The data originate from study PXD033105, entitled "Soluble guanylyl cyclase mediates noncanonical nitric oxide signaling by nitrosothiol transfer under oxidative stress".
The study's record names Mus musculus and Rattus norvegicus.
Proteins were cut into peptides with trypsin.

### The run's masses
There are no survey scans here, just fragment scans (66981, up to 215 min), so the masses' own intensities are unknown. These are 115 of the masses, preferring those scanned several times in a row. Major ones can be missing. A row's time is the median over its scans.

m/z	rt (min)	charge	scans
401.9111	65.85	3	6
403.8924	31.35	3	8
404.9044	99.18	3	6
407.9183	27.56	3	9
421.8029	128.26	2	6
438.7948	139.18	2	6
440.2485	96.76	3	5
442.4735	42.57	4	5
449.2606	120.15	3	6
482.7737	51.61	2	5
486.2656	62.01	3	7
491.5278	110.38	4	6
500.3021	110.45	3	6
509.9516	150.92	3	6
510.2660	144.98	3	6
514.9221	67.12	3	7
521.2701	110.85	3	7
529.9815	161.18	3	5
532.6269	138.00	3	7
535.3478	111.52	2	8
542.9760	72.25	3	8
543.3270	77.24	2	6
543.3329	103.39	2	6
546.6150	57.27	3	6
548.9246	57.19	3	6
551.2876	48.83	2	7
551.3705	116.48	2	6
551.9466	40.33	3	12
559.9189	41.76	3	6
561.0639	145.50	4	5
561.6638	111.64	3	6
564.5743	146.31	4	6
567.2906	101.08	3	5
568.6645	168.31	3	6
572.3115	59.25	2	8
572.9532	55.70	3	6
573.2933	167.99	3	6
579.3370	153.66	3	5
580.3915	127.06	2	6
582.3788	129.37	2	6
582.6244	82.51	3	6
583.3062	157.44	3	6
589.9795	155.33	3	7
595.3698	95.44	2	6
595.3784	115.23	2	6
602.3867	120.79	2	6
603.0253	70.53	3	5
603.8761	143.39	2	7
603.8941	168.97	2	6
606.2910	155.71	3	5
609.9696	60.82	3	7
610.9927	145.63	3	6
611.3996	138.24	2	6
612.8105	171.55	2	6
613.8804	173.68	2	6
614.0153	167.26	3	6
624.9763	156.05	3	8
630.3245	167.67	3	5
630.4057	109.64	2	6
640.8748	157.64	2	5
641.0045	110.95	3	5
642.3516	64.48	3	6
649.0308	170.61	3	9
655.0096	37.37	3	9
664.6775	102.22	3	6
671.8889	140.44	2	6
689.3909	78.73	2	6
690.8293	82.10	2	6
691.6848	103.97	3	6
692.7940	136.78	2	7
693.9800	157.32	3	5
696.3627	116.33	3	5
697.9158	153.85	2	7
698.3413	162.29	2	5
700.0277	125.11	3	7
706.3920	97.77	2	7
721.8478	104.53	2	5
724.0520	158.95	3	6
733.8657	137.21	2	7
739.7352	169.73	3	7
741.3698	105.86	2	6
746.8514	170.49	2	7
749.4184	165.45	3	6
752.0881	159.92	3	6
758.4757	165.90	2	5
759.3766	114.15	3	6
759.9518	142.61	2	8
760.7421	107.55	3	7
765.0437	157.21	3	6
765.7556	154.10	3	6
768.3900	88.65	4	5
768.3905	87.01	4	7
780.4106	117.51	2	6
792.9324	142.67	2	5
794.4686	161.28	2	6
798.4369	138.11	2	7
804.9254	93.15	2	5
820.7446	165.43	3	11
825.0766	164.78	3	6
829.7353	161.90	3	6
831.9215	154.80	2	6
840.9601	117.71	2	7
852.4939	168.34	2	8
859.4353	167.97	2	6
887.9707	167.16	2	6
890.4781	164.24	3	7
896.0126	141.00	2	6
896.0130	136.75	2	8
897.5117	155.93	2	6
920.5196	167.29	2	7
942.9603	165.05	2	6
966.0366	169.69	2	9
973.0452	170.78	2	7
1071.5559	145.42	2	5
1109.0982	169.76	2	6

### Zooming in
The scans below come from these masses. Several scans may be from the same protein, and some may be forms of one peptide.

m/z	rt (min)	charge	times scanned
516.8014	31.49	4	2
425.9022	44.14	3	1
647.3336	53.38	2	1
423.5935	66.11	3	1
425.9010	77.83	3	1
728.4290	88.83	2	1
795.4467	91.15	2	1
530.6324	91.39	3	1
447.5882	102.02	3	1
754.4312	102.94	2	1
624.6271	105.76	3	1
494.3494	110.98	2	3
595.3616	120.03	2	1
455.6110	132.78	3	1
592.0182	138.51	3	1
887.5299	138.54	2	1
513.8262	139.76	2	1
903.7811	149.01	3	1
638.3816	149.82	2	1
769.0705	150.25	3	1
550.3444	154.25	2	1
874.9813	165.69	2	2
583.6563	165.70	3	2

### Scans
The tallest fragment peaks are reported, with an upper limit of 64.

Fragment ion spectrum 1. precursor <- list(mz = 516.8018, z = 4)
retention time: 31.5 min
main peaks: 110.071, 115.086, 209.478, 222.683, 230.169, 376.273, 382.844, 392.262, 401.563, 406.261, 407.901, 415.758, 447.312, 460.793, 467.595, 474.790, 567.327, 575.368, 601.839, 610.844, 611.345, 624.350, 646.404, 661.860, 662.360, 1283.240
Matched peaks:
376.27,y1 +K[+229.1629]
447.31,y2 +A
575.37,y4 +GA
646.40,y5 +A
406.26,b3++ +[+229.1629]-K[+229.1629]SH
474.79,b4++ +H
567.33,b6++ +AN
610.84,b7++ +S
601.84,b7-H2O++
110.07,H immonium
230.17,intact tag
Proposed sequence: [+229.1629]-K[+229.1629]SHHANSPTAGAAK[+229.1629]
Estimated probability: 0.99
Protein: Microtubule-associated protein RP/EB family member 2 (Mapre2, Q3B8Q0, Rattus norvegicus)

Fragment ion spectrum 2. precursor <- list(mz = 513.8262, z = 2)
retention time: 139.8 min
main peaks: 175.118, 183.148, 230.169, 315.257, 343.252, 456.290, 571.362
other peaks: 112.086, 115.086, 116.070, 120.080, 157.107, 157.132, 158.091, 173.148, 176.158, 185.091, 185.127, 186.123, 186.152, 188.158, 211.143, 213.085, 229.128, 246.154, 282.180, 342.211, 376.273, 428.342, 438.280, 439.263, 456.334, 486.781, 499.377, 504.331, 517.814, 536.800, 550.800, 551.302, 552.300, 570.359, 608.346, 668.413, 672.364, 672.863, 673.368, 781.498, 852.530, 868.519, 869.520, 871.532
Matched peaks:
175.12,y1 +R
246.15,y2 +A
456.29,y4 +PL
343.25,b1 +[+229.1629]-I
456.33,b2 +I
571.36,b3 +D
668.41,b4 +P
781.50,b5 +L
852.53,b6 +A
157.11,y1-H2O
158.09,y1-NH3
229.13,y2-NH3
342.21,y3-NH3
438.28,y4-H2O
439.26,y4-NH3
315.26,a1
428.34,a2
157.13,int. LA-CO
183.15,int. PL-CO
185.09,int. DP-CO
185.13,int. LA
211.14,int. PL
213.09,int. DP
282.18,int. PLA
112.09,R-NH3 immonium
230.17,intact tag
Proposed sequence: [+229.1629]-IIDPLAR
Estimated probability: 0.99
Protein: Inactive rhomboid protein 1 (Rhbdf1, Q499S9, Rattus norvegicus)

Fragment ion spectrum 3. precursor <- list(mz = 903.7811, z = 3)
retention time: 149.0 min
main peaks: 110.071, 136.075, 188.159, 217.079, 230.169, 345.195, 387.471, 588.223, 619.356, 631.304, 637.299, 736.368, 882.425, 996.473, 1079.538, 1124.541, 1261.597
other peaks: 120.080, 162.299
Matched peaks:
619.36,y4
996.47,y7 +DDF
1124.54,y8 +Q
1261.60,y9 +H
631.30,y9++
345.20,b1 +[+229.1629]-D
637.30,b3 +YE
736.37,b4 +V
1079.54,b7 +ITE
110.07,H immonium
120.08,F immonium
136.08,Y immonium
230.17,intact tag
Proposed sequence: [+229.1629]-DYEVITEQQIHQDDFGEGK[+229.1629]
Estimated probability: 0.90
Protein: Elongator complex protein 1 (Elp1, Q8VHU4, Rattus norvegicus)

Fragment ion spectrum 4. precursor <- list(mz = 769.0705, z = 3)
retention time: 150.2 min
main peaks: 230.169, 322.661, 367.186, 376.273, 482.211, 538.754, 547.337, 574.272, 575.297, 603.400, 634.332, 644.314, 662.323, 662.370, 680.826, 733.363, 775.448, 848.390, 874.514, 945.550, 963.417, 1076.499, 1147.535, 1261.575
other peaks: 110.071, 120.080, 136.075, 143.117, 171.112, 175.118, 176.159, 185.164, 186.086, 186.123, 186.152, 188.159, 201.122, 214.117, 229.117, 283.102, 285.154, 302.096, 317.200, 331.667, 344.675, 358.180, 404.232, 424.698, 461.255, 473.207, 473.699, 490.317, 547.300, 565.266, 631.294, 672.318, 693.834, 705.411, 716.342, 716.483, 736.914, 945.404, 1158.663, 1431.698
Matched peaks:
376.27,y1 +K[+229.1629]
490.32,y2 +N
547.34,y3 +G
775.45,y5 +ID
874.51,y6 +V
945.55,y7 +A
1158.66,y9 +NV
317.20,b1 +[+229.1629]-S
404.23,b2 +S
461.26,b3 +G
575.30,b4 +N
662.32,b5 +S
733.36,b6 +A
848.39,b7 +D
963.42,b8 +D
1076.50,b9 +L
1147.54,b10 +A
1261.58,b11 +N
644.31,b5-H2O
716.34,b6-NH3
945.40,b8-H2O
547.30,a4
634.33,a5
143.12,int. VA-CO
171.11,int. VA
186.09,int. AN
186.12,int. NV-CO
201.12,int. DL-CO
214.12,int. NV
229.12,int. DL
285.15,int. ANV
302.10,int. ADD
230.17,intact tag
Proposed sequence: [+229.1629]-SSGNSADDLANVAVIDGNK[+229.1629]
Estimated probability: 0.99
Protein: Elongator complex protein 1 (Elp1, Q8VHU4, Rattus norvegicus)

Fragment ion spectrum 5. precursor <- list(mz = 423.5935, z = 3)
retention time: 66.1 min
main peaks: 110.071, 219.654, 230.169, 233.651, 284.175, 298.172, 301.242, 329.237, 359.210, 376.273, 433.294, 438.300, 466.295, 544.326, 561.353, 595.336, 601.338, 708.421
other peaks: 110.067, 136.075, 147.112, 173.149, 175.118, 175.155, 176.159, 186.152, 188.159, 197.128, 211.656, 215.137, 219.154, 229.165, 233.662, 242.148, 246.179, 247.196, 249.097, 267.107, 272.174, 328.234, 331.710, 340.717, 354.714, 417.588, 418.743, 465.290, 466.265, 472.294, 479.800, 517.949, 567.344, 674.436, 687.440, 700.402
Matched peaks:
376.27,y1 +K[+229.1629]
433.29,y2 +G
561.35,y3 +Q
674.44,y4 +L
329.24,b1 +[+229.1629]-V
466.30,b2 +H
233.65,b2++
595.34,b3 +E
298.17,b3++
708.42,b4 +L
354.71,b4++
418.74,b5++ +Q
544.33,y3-NH3
301.24,a1
438.30,a2
567.34,a3
417.59,p-H2O+++
242.15,int. LQ
249.10,int. HE-H2O
267.11,int. HE
110.07,H immonium
230.17,intact tag
Proposed sequence: [+229.1629]-VHELQGK[+229.1629]
Estimated probability: 0.99
Protein: Elongator complex protein 1 (Elp1, Q8VHU4, Rattus norvegicus)

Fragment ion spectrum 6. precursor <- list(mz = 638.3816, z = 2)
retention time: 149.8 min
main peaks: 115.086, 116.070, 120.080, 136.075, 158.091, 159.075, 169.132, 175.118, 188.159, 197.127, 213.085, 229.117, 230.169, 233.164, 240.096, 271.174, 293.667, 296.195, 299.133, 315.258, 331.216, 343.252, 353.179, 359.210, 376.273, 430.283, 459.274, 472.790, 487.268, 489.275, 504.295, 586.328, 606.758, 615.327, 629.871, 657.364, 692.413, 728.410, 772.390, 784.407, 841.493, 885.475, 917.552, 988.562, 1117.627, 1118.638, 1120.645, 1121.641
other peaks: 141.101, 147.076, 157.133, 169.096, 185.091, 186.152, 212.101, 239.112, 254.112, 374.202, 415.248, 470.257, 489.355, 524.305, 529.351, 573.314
Matched peaks:
175.12,y1 +R
917.55,y7
459.27,y7++
359.21,b1 +[+229.1629]-E
487.27,b2 +Q
615.33,b3 +Q
728.41,b4 +L
841.49,b5 +L
988.56,b6 +F
158.09,y1-NH3
271.17,y2-NH3
331.22,a1
629.87,p-NH3++
120.08,F immonium
230.17,intact tag
Proposed sequence: [+229.1629]-EQQLLFIR
Estimated probability: 0.99
Protein: Choline/ethanolamine kinase (Chkb, O54783, Rattus norvegicus)

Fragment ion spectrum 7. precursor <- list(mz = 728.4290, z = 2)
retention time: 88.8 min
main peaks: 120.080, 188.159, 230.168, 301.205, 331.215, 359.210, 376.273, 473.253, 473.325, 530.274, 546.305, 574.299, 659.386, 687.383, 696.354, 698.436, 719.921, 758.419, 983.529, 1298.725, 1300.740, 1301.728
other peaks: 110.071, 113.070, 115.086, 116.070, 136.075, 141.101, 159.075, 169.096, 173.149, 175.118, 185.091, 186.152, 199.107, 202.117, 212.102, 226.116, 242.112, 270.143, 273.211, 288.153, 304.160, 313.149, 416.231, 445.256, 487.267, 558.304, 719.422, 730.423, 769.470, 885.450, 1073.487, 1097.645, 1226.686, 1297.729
Matched peaks:
376.27,y1 +K[+229.1629]
473.33,y2 +P
698.44,y4 +PQ
769.47,y5 +A
1097.65,y9
359.21,b1 +[+229.1629]-E
416.23,b2 +G
473.25,b3 +G
574.30,b4 +T
687.38,b5 +L
758.42,b6 +A
983.53,b8 +PQ
331.22,a1
445.26,a3
546.31,a4
659.39,a5
730.42,a6
719.42,p-H2O++
141.10,int. AP-CO
159.08,int. GT
169.10,int. AP
226.12,int. PQ
230.17,intact tag
Proposed sequence: [+229.1629]-EGGTLAPQPK[+229.1629]
Estimated probability: 0.99
Protein: Inactive rhomboid protein 1 (Rhbdf1, Q499S9, Rattus norvegicus)

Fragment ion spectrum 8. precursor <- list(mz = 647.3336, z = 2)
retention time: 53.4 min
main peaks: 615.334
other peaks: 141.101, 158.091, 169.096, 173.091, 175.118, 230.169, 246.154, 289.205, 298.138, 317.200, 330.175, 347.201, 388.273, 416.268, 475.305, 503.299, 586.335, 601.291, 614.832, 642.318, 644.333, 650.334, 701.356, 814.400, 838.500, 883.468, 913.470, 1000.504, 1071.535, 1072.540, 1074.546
Matched peaks:
175.12,y1 +R
246.15,y2 +A
347.20,y3 +T
644.33,y6 +PAE
317.20,b1 +[+229.1629]-S
416.27,b2 +V
503.30,b3 +S
650.33,b4 +M[+15.9949]
158.09,y1-NH3
330.18,y3-NH3
814.40,y8-CH4SO
913.47,y9-CH4SO
586.34,b4-CH4SO
883.47,b7-CH4SO
289.21,a1
388.27,a2
475.31,a3
615.33,p-CH4SO++
298.14,int. PAE
230.17,intact tag
Proposed sequence: [+229.1629]-SVSM[+15.9949]PAETAR
Estimated probability: 0.99
Protein: Inactive rhomboid protein 1 (Rhbdf1, Q499S9, Rattus norvegicus)

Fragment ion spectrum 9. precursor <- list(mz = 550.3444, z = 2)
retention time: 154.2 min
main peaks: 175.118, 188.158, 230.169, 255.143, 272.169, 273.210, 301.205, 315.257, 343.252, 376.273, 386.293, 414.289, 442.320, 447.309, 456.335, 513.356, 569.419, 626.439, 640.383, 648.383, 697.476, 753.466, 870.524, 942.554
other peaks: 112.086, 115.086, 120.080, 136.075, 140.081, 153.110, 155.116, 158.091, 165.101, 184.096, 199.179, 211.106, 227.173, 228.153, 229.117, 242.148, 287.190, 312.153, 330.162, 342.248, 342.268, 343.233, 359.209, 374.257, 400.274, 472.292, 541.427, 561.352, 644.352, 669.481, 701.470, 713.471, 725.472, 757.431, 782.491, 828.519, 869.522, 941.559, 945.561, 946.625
Matched peaks:
175.12,y1 +R
272.17,y2 +P
644.35,y5 +LQM
757.43,y6 +I
343.25,b1 +[+229.1629]-L
456.34,b2 +I
569.42,b3 +L
697.48,b4 +Q
828.52,b5 +M
158.09,y1-NH3
255.14,y2-NH3
315.26,a1
541.43,a3
669.48,a4
112.09,R-NH3 immonium
230.17,intact tag
Proposed sequence: [+229.1629]-LILQMPR
Estimated probability: 0.65
Alternative assignments: [+229.1629]-LIIQMPR - 0.10
Mass alone cannot separate the I and L versions.
Protein: Elongator complex protein 1 (Elp1, Q8VHU4, Rattus norvegicus) (or a close relative), if the peptide is right

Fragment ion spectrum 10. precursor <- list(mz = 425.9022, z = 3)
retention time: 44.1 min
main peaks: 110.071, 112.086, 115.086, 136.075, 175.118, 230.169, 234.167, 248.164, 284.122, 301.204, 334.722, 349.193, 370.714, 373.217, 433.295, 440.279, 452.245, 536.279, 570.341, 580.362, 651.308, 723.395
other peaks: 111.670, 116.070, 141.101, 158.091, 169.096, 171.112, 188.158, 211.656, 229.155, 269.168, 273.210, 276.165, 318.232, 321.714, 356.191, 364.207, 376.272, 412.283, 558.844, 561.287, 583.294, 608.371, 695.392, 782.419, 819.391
Matched peaks:
175.12,y1 +R
276.17,y2 +T
373.22,y3 +P
536.28,y4 +Y
651.31,y5 +D
819.39,y7 +PA
301.20,b1 +[+229.1629]-A
229.16,b2++ +R
370.71,b5++ +PAD
452.25,b6++ +Y
158.09,y1-NH3
356.19,y3-NH3
440.28,b2-NH3
269.17,b3-NH3++
608.37,b4-NH3
723.40,b5-NH3
273.21,a1
141.10,int. PA-CO
169.10,int. PA
284.12,int. PAD
112.09,R-NH3 immonium
136.08,Y immonium
230.17,intact tag
Proposed sequence: [+229.1629]-ARPADYPTR
Estimated probability: 0.99
Protein: Choline/ethanolamine kinase (Chkb, O54783, Rattus norvegicus)

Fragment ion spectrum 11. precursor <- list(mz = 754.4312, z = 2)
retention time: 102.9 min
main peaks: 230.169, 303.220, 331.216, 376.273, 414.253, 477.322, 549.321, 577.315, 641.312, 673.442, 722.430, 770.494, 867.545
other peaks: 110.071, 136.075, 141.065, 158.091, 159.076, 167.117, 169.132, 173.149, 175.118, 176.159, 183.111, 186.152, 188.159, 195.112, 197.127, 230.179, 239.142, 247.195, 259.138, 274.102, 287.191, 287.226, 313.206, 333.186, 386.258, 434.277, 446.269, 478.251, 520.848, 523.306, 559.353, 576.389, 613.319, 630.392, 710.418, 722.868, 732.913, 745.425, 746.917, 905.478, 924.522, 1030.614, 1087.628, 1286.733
Matched peaks:
376.27,y1 +K[+229.1629]
477.32,y2 +T
576.39,y3 +V
673.44,y4 +P
770.49,y5 +P
867.55,y6 +P
434.28,y6++
1030.61,y7 +Y
331.22,b1 +[+229.1629]-T
478.25,b2 +M[+15.9949]
641.31,b3 +Y
414.25,b2-CH4SO
577.32,b3-CH4SO
303.22,a1
613.32,a3
722.43,p-CH4SO++
745.43,p-H2O++
136.08,Y immonium
230.17,intact tag
Proposed sequence: [+229.1629]-TM[+15.9949]YPPPVTK[+229.1629]
Estimated probability: 0.99
Protein: Elongator complex protein 1 (Elp1, Q8VHU4, Rattus norvegicus)

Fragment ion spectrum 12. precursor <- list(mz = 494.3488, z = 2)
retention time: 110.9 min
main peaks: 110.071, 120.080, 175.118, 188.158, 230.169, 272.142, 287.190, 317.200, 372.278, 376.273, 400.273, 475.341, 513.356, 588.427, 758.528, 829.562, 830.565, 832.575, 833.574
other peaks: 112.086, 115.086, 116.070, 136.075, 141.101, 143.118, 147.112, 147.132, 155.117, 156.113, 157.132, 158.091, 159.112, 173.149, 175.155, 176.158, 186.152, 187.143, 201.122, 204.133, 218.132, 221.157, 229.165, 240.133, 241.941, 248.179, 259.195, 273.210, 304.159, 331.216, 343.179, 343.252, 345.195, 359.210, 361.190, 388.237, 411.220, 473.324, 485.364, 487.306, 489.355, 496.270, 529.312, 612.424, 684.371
Matched peaks: none made
Proposed sequence: unidentified

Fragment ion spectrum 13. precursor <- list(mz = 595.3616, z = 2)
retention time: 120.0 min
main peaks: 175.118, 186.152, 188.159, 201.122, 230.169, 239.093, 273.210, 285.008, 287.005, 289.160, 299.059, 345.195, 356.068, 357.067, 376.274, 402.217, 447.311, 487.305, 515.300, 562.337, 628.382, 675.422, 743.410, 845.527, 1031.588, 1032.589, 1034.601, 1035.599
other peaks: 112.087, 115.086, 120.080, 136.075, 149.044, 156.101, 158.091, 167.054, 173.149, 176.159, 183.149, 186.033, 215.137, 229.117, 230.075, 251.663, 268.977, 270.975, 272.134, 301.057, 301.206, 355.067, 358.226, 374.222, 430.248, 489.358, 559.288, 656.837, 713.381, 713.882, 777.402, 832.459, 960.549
Matched peaks:
376.27,y1 +K[+229.1629]
447.31,y2 +A
562.34,y3 +D
675.42,y4 +L
845.53,y6 +GL
345.20,b1 +[+229.1629]-D
402.22,b2 +G
515.30,b3 +L
628.38,b4 +L
743.41,b5 +D
374.22,a2
487.31,a3
230.17,intact tag
Proposed sequence: [+229.1629]-DGLLDAK[+229.1629]
Estimated probability: 0.99
Protein: Choline/ethanolamine kinase (Chkb, O54783, Rattus norvegicus)

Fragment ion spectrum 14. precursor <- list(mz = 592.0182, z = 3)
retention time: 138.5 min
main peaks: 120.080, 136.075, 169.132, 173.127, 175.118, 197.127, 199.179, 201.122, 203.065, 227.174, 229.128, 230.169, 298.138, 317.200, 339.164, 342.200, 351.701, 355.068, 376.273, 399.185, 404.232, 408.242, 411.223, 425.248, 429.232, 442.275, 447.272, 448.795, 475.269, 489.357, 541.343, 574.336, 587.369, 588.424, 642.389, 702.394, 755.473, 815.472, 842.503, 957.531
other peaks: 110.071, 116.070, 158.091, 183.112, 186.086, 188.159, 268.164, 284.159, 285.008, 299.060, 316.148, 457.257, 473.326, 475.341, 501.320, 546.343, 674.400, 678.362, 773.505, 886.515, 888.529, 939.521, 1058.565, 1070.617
Matched peaks:
376.27,y1 +K[+229.1629]
489.36,y2 +L
588.42,y3 +V
773.51,y5 +GQ
888.53,y6 +D
317.20,b1 +[+229.1629]-S
404.23,b2 +S
475.27,b3 +A
574.34,b4 +V
702.39,b5 +Q
815.47,b6 +L
886.52,b7 +A
1058.57,b9 +DG
457.26,b3-H2O
447.27,a3
546.34,a4
674.40,a5
230.17,intact tag
Proposed sequence: [+229.1629]-SSAVQLADGQVLK[+229.1629]
Estimated probability: 0.99
Protein: Elongator complex protein 1 (Elp1, Q8VHU4, Rattus norvegicus)

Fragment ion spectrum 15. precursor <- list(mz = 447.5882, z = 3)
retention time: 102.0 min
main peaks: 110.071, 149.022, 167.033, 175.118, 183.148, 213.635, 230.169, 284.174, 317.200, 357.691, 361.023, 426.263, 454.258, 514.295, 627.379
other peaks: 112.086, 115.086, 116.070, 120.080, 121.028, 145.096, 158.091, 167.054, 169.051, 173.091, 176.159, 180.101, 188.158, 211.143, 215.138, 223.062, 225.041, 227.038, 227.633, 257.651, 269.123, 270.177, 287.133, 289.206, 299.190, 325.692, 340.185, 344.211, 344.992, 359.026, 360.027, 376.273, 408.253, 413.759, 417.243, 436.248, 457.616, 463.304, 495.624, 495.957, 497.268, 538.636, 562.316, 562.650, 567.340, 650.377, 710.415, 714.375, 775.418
Matched peaks:
175.12,y1 +R
417.24,y3 +LE
514.30,y4 +P
257.65,y4++
627.38,y5 +L
317.20,b1 +[+229.1629]-S
454.26,b2 +H
227.63,b2++
567.34,b3 +L
284.17,b3++
714.38,b4 +M[+15.9949]
357.69,b4++
158.09,y1-NH3
287.13,y2-NH3
497.27,y4-NH3
710.42,y6-CH4SO
436.25,b2-H2O
650.38,b4-CH4SO
289.21,a1
426.26,a2
183.15,int. LP-CO
211.14,int. LP
340.19,int. PLE
110.07,H immonium
112.09,R-NH3 immonium
230.17,intact tag
Proposed sequence: [+229.1629]-SHLM[+15.9949]LPLER
Estimated probability: 0.99
Protein: Inactive rhomboid protein 1 (Rhbdf1, Q499S9, Rattus norvegicus)

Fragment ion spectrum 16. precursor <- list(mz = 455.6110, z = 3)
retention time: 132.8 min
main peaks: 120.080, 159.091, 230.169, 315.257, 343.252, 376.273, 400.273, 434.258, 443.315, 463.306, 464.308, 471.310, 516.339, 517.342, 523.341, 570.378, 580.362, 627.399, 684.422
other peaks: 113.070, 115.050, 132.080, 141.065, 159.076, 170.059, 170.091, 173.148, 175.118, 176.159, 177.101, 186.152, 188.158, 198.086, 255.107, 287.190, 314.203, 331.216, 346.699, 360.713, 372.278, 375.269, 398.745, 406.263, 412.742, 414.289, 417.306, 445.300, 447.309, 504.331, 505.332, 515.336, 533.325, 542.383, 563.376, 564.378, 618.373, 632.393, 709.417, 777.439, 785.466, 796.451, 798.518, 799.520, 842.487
Matched peaks:
376.27,y1 +K[+229.1629]
523.34,y2 +F
580.36,y3 +G
343.25,b1 +[+229.1629]-L
400.27,b2 +G
471.31,b3 +A
570.38,b4 +V
627.40,b5 +G
684.42,b6 +G
785.47,b7 +T
842.49,b8 +G
505.33,y2-H2O
360.71,y5-H2O++
777.44,y6-H2O
315.26,a1
372.28,a2
443.32,a3
542.38,a4
115.05,int. GG
141.07,int. GT-H2O
159.08,int. GT
120.08,F immonium
230.17,intact tag
Proposed sequence: [+229.1629]-LGAVGGTGFK[+229.1629]
Estimated probability: 0.99
Protein: Elongator complex protein 1 (Elp1, Q8VHU4, Rattus norvegicus)

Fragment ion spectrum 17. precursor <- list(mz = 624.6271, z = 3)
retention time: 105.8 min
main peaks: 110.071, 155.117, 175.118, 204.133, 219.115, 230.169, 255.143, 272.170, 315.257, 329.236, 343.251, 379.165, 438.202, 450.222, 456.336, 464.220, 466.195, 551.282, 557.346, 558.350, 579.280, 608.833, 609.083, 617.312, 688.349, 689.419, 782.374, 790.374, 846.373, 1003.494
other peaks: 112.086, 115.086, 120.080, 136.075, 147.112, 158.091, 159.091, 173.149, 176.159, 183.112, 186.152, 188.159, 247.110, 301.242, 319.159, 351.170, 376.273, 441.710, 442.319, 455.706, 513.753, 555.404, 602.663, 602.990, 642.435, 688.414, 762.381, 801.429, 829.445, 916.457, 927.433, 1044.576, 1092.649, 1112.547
Matched peaks:
175.12,y1 +R
272.17,y2 +P
846.37,y8
379.17,b1 +[+229.1629]-C[+45.9877]
466.20,b2 +S
579.28,b3 +L
790.37,b5 +PN
927.43,b6 +H
464.22,b6++
513.75,b7++ +V
158.09,y1-NH3
255.14,y2-NH3
782.37,y8-CH4SO
455.71,b6-NH3++
351.17,a1
438.20,a2
551.28,a3
762.38,a5
110.07,H immonium
112.09,R-NH3 immonium
230.17,intact tag
Proposed sequence: [+229.1629]-C[+45.9877]SLPNHVPSM[+15.9949]GGEPR
Estimated probability: 0.99
Protein: Choline/ethanolamine kinase (Chkb, O54783, Rattus norvegicus)

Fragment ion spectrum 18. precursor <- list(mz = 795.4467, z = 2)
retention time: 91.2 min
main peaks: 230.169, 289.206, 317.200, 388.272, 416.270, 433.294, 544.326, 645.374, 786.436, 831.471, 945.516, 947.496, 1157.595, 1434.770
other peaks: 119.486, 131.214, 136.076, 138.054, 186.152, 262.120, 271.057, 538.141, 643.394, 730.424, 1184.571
Matched peaks:
433.29,y2 +GK[+229.1629]
645.37,y4 +PD
947.50,y7 +STN
317.20,b1 +[+229.1629]-S
416.27,b2 +V
544.33,b3 +Q
643.39,b4 +V
730.42,b5 +S
831.47,b6 +T
945.52,b7 +N
1157.60,b9 +PD
289.21,a1
388.27,a2
786.44,p-H2O++
230.17,intact tag
Proposed sequence: [+229.1629]-SVQVSTNPDGK[+229.1629]
Estimated probability: 0.99
Protein: Elongator complex protein 1 (Elp1, Q8VHU4, Rattus norvegicus)

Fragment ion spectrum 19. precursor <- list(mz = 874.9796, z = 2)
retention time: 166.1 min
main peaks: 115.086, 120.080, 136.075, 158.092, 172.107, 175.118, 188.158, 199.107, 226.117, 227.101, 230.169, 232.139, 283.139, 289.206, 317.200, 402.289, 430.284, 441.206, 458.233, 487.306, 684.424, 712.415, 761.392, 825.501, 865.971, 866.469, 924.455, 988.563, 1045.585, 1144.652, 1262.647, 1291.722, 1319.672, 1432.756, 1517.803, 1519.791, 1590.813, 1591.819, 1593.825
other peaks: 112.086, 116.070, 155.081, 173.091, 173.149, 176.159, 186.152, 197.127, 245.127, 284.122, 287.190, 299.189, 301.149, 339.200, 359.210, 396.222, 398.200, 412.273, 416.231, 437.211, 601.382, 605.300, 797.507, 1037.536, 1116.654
Matched peaks:
175.12,y1 +R
232.14,y2 +G
458.23,y4 +PE
605.30,y5 +F
761.39,y7 +GV
924.46,y8 +Y
1037.54,y9 +L
1262.65,y11 +PQ
1319.67,y12 +G
1432.76,y13 +L
317.20,b1 +[+229.1629]-S
430.28,b2 +L
487.31,b3 +G
712.42,b5 +PQ
825.50,b6 +L
988.56,b7 +Y
1045.59,b8 +G
1144.65,b9 +V
1291.72,b10 +F
1517.80,b12 +PE
158.09,y1-NH3
441.21,y4-NH3
412.27,b2-H2O
289.21,a1
402.29,a2
684.42,a5
797.51,a6
1116.65,a9
865.97,p-H2O++
866.47,p-NH3++
155.08,int. GP
199.11,int. PE-CO
226.12,int. PQ
227.10,int. PE
245.13,int. FP
283.14,int. GPQ
284.12,int. PEG
339.20,int. PQL
396.22,int. LGPQ
112.09,R-NH3 immonium
120.08,F immonium
136.08,Y immonium
230.17,intact tag
Proposed sequence: [+229.1629]-SLGPQLYGVFPEGR
Estimated probability: 0.99
Protein: Choline/ethanolamine kinase (Chkb, O54783, Rattus norvegicus)

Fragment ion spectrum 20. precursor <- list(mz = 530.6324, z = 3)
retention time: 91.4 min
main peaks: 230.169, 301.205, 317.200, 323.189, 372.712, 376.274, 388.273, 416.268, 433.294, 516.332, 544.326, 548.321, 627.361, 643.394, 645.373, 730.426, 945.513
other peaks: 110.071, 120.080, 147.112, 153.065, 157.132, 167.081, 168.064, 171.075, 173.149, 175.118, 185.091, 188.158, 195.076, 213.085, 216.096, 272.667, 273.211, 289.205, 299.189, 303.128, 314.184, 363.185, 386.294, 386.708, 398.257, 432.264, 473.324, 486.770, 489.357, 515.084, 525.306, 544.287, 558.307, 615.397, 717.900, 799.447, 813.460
Same neutral mass as scan 18, at another charge and at about the same time. Shared peaks include that scan's b1, b2, b3, b4, b5, b7, y2 and y4.
Matched peaks:
376.27,y1 +K[+229.1629]
433.29,y2 +G
548.32,y3 +D
645.37,y4 +P
323.19,y4++
317.20,b1 +[+229.1629]-S
416.27,b2 +V
544.33,b3 +Q
643.39,b4 +V
730.43,b5 +S
945.51,b7 +TN
627.36,y4-H2O
314.18,y4-H2O++
398.26,b2-H2O
813.46,b6-H2O
289.21,a1
388.27,a2
516.33,a3
615.40,a4
185.09,int. PD-CO
213.09,int. PD
216.10,int. TN
303.13,int. STN
230.17,intact tag
Proposed sequence: [+229.1629]-SVQVSTNPDGK[+229.1629]
Estimated probability: 0.99
Protein: Elongator complex protein 1 (Elp1, Q8VHU4, Rattus norvegicus)

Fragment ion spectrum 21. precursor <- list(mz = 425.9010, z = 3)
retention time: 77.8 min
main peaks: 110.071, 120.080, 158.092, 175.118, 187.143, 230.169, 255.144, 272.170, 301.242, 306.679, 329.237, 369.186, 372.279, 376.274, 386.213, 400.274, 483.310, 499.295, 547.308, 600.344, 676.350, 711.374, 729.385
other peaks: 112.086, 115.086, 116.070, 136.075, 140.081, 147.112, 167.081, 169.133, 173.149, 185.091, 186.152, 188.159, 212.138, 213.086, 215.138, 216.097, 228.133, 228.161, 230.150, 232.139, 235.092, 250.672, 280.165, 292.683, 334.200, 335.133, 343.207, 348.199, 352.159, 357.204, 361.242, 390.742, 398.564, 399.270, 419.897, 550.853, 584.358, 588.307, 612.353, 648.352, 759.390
Matched peaks:
175.12,y1 +R
272.17,y2 +P
386.21,y3 +N
499.30,y4 +I
600.34,y5 +T
729.39,y6 +E
329.24,b1 +[+229.1629]-V
400.27,b2 +A
547.31,b3 +M[+15.9949]
676.35,b4 +E
158.09,y1-NH3
255.14,y2-NH3
369.19,y3-NH3
711.37,y6-H2O
483.31,b3-CH4SO
612.35,b4-CH4SO
759.39,b5-H2O
301.24,a1
372.28,a2
648.35,a4
419.90,p-H2O+++
187.14,int. TI-CO
215.14,int. TI
228.13,int. IN
112.09,R-NH3 immonium
230.17,intact tag
Proposed sequence: [+229.1629]-VAM[+15.9949]ETINPR
Estimated probability: 0.99
Protein: Elongator complex protein 1 (Elp1, Q8VHU4, Rattus norvegicus)

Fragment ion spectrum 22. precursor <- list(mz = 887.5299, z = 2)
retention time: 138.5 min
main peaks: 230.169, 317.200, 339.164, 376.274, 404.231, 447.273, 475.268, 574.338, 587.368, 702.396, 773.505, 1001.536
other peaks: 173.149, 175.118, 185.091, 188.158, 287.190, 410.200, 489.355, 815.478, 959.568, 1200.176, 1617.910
Same neutral mass as scan 14, in a different charge state and at about the same time. Shared peaks include that scan's b2, b3, b4, b5, b6, y1, y2 and y5.
Matched peaks:
376.27,y1 +K[+229.1629]
489.36,y2 +L
773.51,y5 +GQV
959.57,y7 +AD
317.20,b1 +[+229.1629]-S
404.23,b2 +S
475.27,b3 +A
574.34,b4 +V
702.40,b5 +Q
815.48,b6 +L
1001.54,b8 +AD
447.27,a3
230.17,intact tag
Proposed sequence: [+229.1629]-SSAVQLADGQVLK[+229.1629]
Estimated probability: 0.90
Protein: Elongator complex protein 1 (Elp1, Q8VHU4, Rattus norvegicus)

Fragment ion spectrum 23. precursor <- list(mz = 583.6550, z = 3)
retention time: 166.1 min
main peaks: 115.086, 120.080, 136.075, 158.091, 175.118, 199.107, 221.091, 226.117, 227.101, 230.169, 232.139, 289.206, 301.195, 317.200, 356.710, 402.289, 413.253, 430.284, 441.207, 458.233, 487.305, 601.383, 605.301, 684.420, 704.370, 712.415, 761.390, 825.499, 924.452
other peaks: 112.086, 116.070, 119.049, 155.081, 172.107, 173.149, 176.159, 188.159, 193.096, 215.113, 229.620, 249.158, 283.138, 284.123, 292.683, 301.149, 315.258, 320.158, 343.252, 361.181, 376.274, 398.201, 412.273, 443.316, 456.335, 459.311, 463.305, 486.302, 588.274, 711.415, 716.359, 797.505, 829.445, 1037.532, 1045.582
The same neutral mass as scan 19, in a different charge state and at about the same time. Shared peaks include that scan's b8, y1, y2, y4, y5, y7, y8 and y9.
Matched peaks:
175.12,y1 +R
232.14,y2 +G
361.18,y3 +E
458.23,y4 +P
229.62,y4++
605.30,y5 +F
704.37,y6 +V
761.39,y7 +G
924.45,y8 +Y
1037.53,y9 +L
317.20,b1 +[+229.1629]-S
430.28,b2 +L
487.31,b3 +G
712.42,b5 +PQ
825.50,b6 +L
1045.58,b8 +YG
158.09,y1-NH3
215.11,y2-NH3
441.21,y4-NH3
588.27,y5-NH3
412.27,b2-H2O
289.21,a1
402.29,a2
459.31,a3
684.42,a5
797.51,a6
155.08,int. GP
193.10,int. YG-CO
199.11,int. PE-CO
221.09,int. YG
226.12,int. PQ
227.10,int. PE
283.14,int. GPQ
284.12,int. PEG
320.16,int. YGV
112.09,R-NH3 immonium
120.08,F immonium
136.08,Y immonium
230.17,intact tag
Proposed sequence: [+229.1629]-SLGPQLYGVFPEGR
Estimated probability: 0.99
Protein: Choline/ethanolamine kinase (Chkb, O54783, Rattus norvegicus)

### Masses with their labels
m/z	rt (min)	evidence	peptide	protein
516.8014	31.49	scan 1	[+229.1629]-K[+229.1629]SHHANSPTAGAAK[+229.1629]	Mapre2
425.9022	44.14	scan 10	[+229.1629]-ARPADYPTR	Chkb
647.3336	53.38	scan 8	[+229.1629]-SVSM[+15.9949]PAETAR	Rhbdf1
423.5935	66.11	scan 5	[+229.1629]-VHELQGK[+229.1629]	Elp1
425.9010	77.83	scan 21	[+229.1629]-VAM[+15.9949]ETINPR	Elp1
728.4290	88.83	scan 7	[+229.1629]-EGGTLAPQPK[+229.1629]	Rhbdf1
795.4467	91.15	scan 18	[+229.1629]-SVQVSTNPDGK[+229.1629]	Elp1
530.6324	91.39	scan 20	[+229.1629]-SVQVSTNPDGK[+229.1629]	Elp1
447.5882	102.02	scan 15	[+229.1629]-SHLM[+15.9949]LPLER	Rhbdf1
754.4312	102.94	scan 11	[+229.1629]-TM[+15.9949]YPPPVTK[+229.1629]	Elp1
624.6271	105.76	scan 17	[+229.1629]-C[+45.9877]SLPNHVPSM[+15.9949]GGEPR	Chkb
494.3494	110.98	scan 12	not assigned	-
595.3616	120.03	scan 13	[+229.1629]-DGLLDAK[+229.1629]	Chkb
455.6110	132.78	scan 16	[+229.1629]-LGAVGGTGFK[+229.1629]	Elp1
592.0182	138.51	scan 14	[+229.1629]-SSAVQLADGQVLK[+229.1629]	Elp1
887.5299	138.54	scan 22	[+229.1629]-SSAVQLADGQVLK[+229.1629]	Elp1
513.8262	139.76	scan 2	[+229.1629]-IIDPLAR	Rhbdf1
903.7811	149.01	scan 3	[+229.1629]-DYEVITEQQIHQDDFGEGK[+229.1629]	Elp1
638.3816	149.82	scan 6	[+229.1629]-EQQLLFIR	Chkb
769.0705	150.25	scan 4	[+229.1629]-SSGNSADDLANVAVIDGNK[+229.1629]	Elp1
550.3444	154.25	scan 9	[+229.1629]-LILQMPR (uncertain)	Elp1 (or a close relative), if the peptide is right
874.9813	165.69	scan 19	[+229.1629]-SLGPQLYGVFPEGR	Chkb
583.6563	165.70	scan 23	[+229.1629]-SLGPQLYGVFPEGR	Chkb

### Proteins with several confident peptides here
- Scans 2, 7, 8 and 15: 4 peptides of Inactive rhomboid protein 1 (Rhbdf1, Q499S9, Rattus norvegicus). These scans cover residues 49-58, 155-161, 314-322 and 329-338 of its 856 residues.
- Scans 3, 4, 5, 11, 14, 16, 18, 20, 21 and 22: 8 peptides of Elongator complex protein 1 (Elp1, Q8VHU4, Rattus norvegicus). These scans cover residues 139-157, 380-398, 463-472, 567-579, 794-813, 824-832 and 857-863 of its 1331 residues. Scan 9 may belong here too.
- Scans 6, 10, 13, 17, 19 and 23: 5 peptides of Choline/ethanolamine kinase (Chkb, O54783, Rattus norvegicus). These scans cover residues 21-27, 85-99, 130-143 and 298-314 of its 394 residues.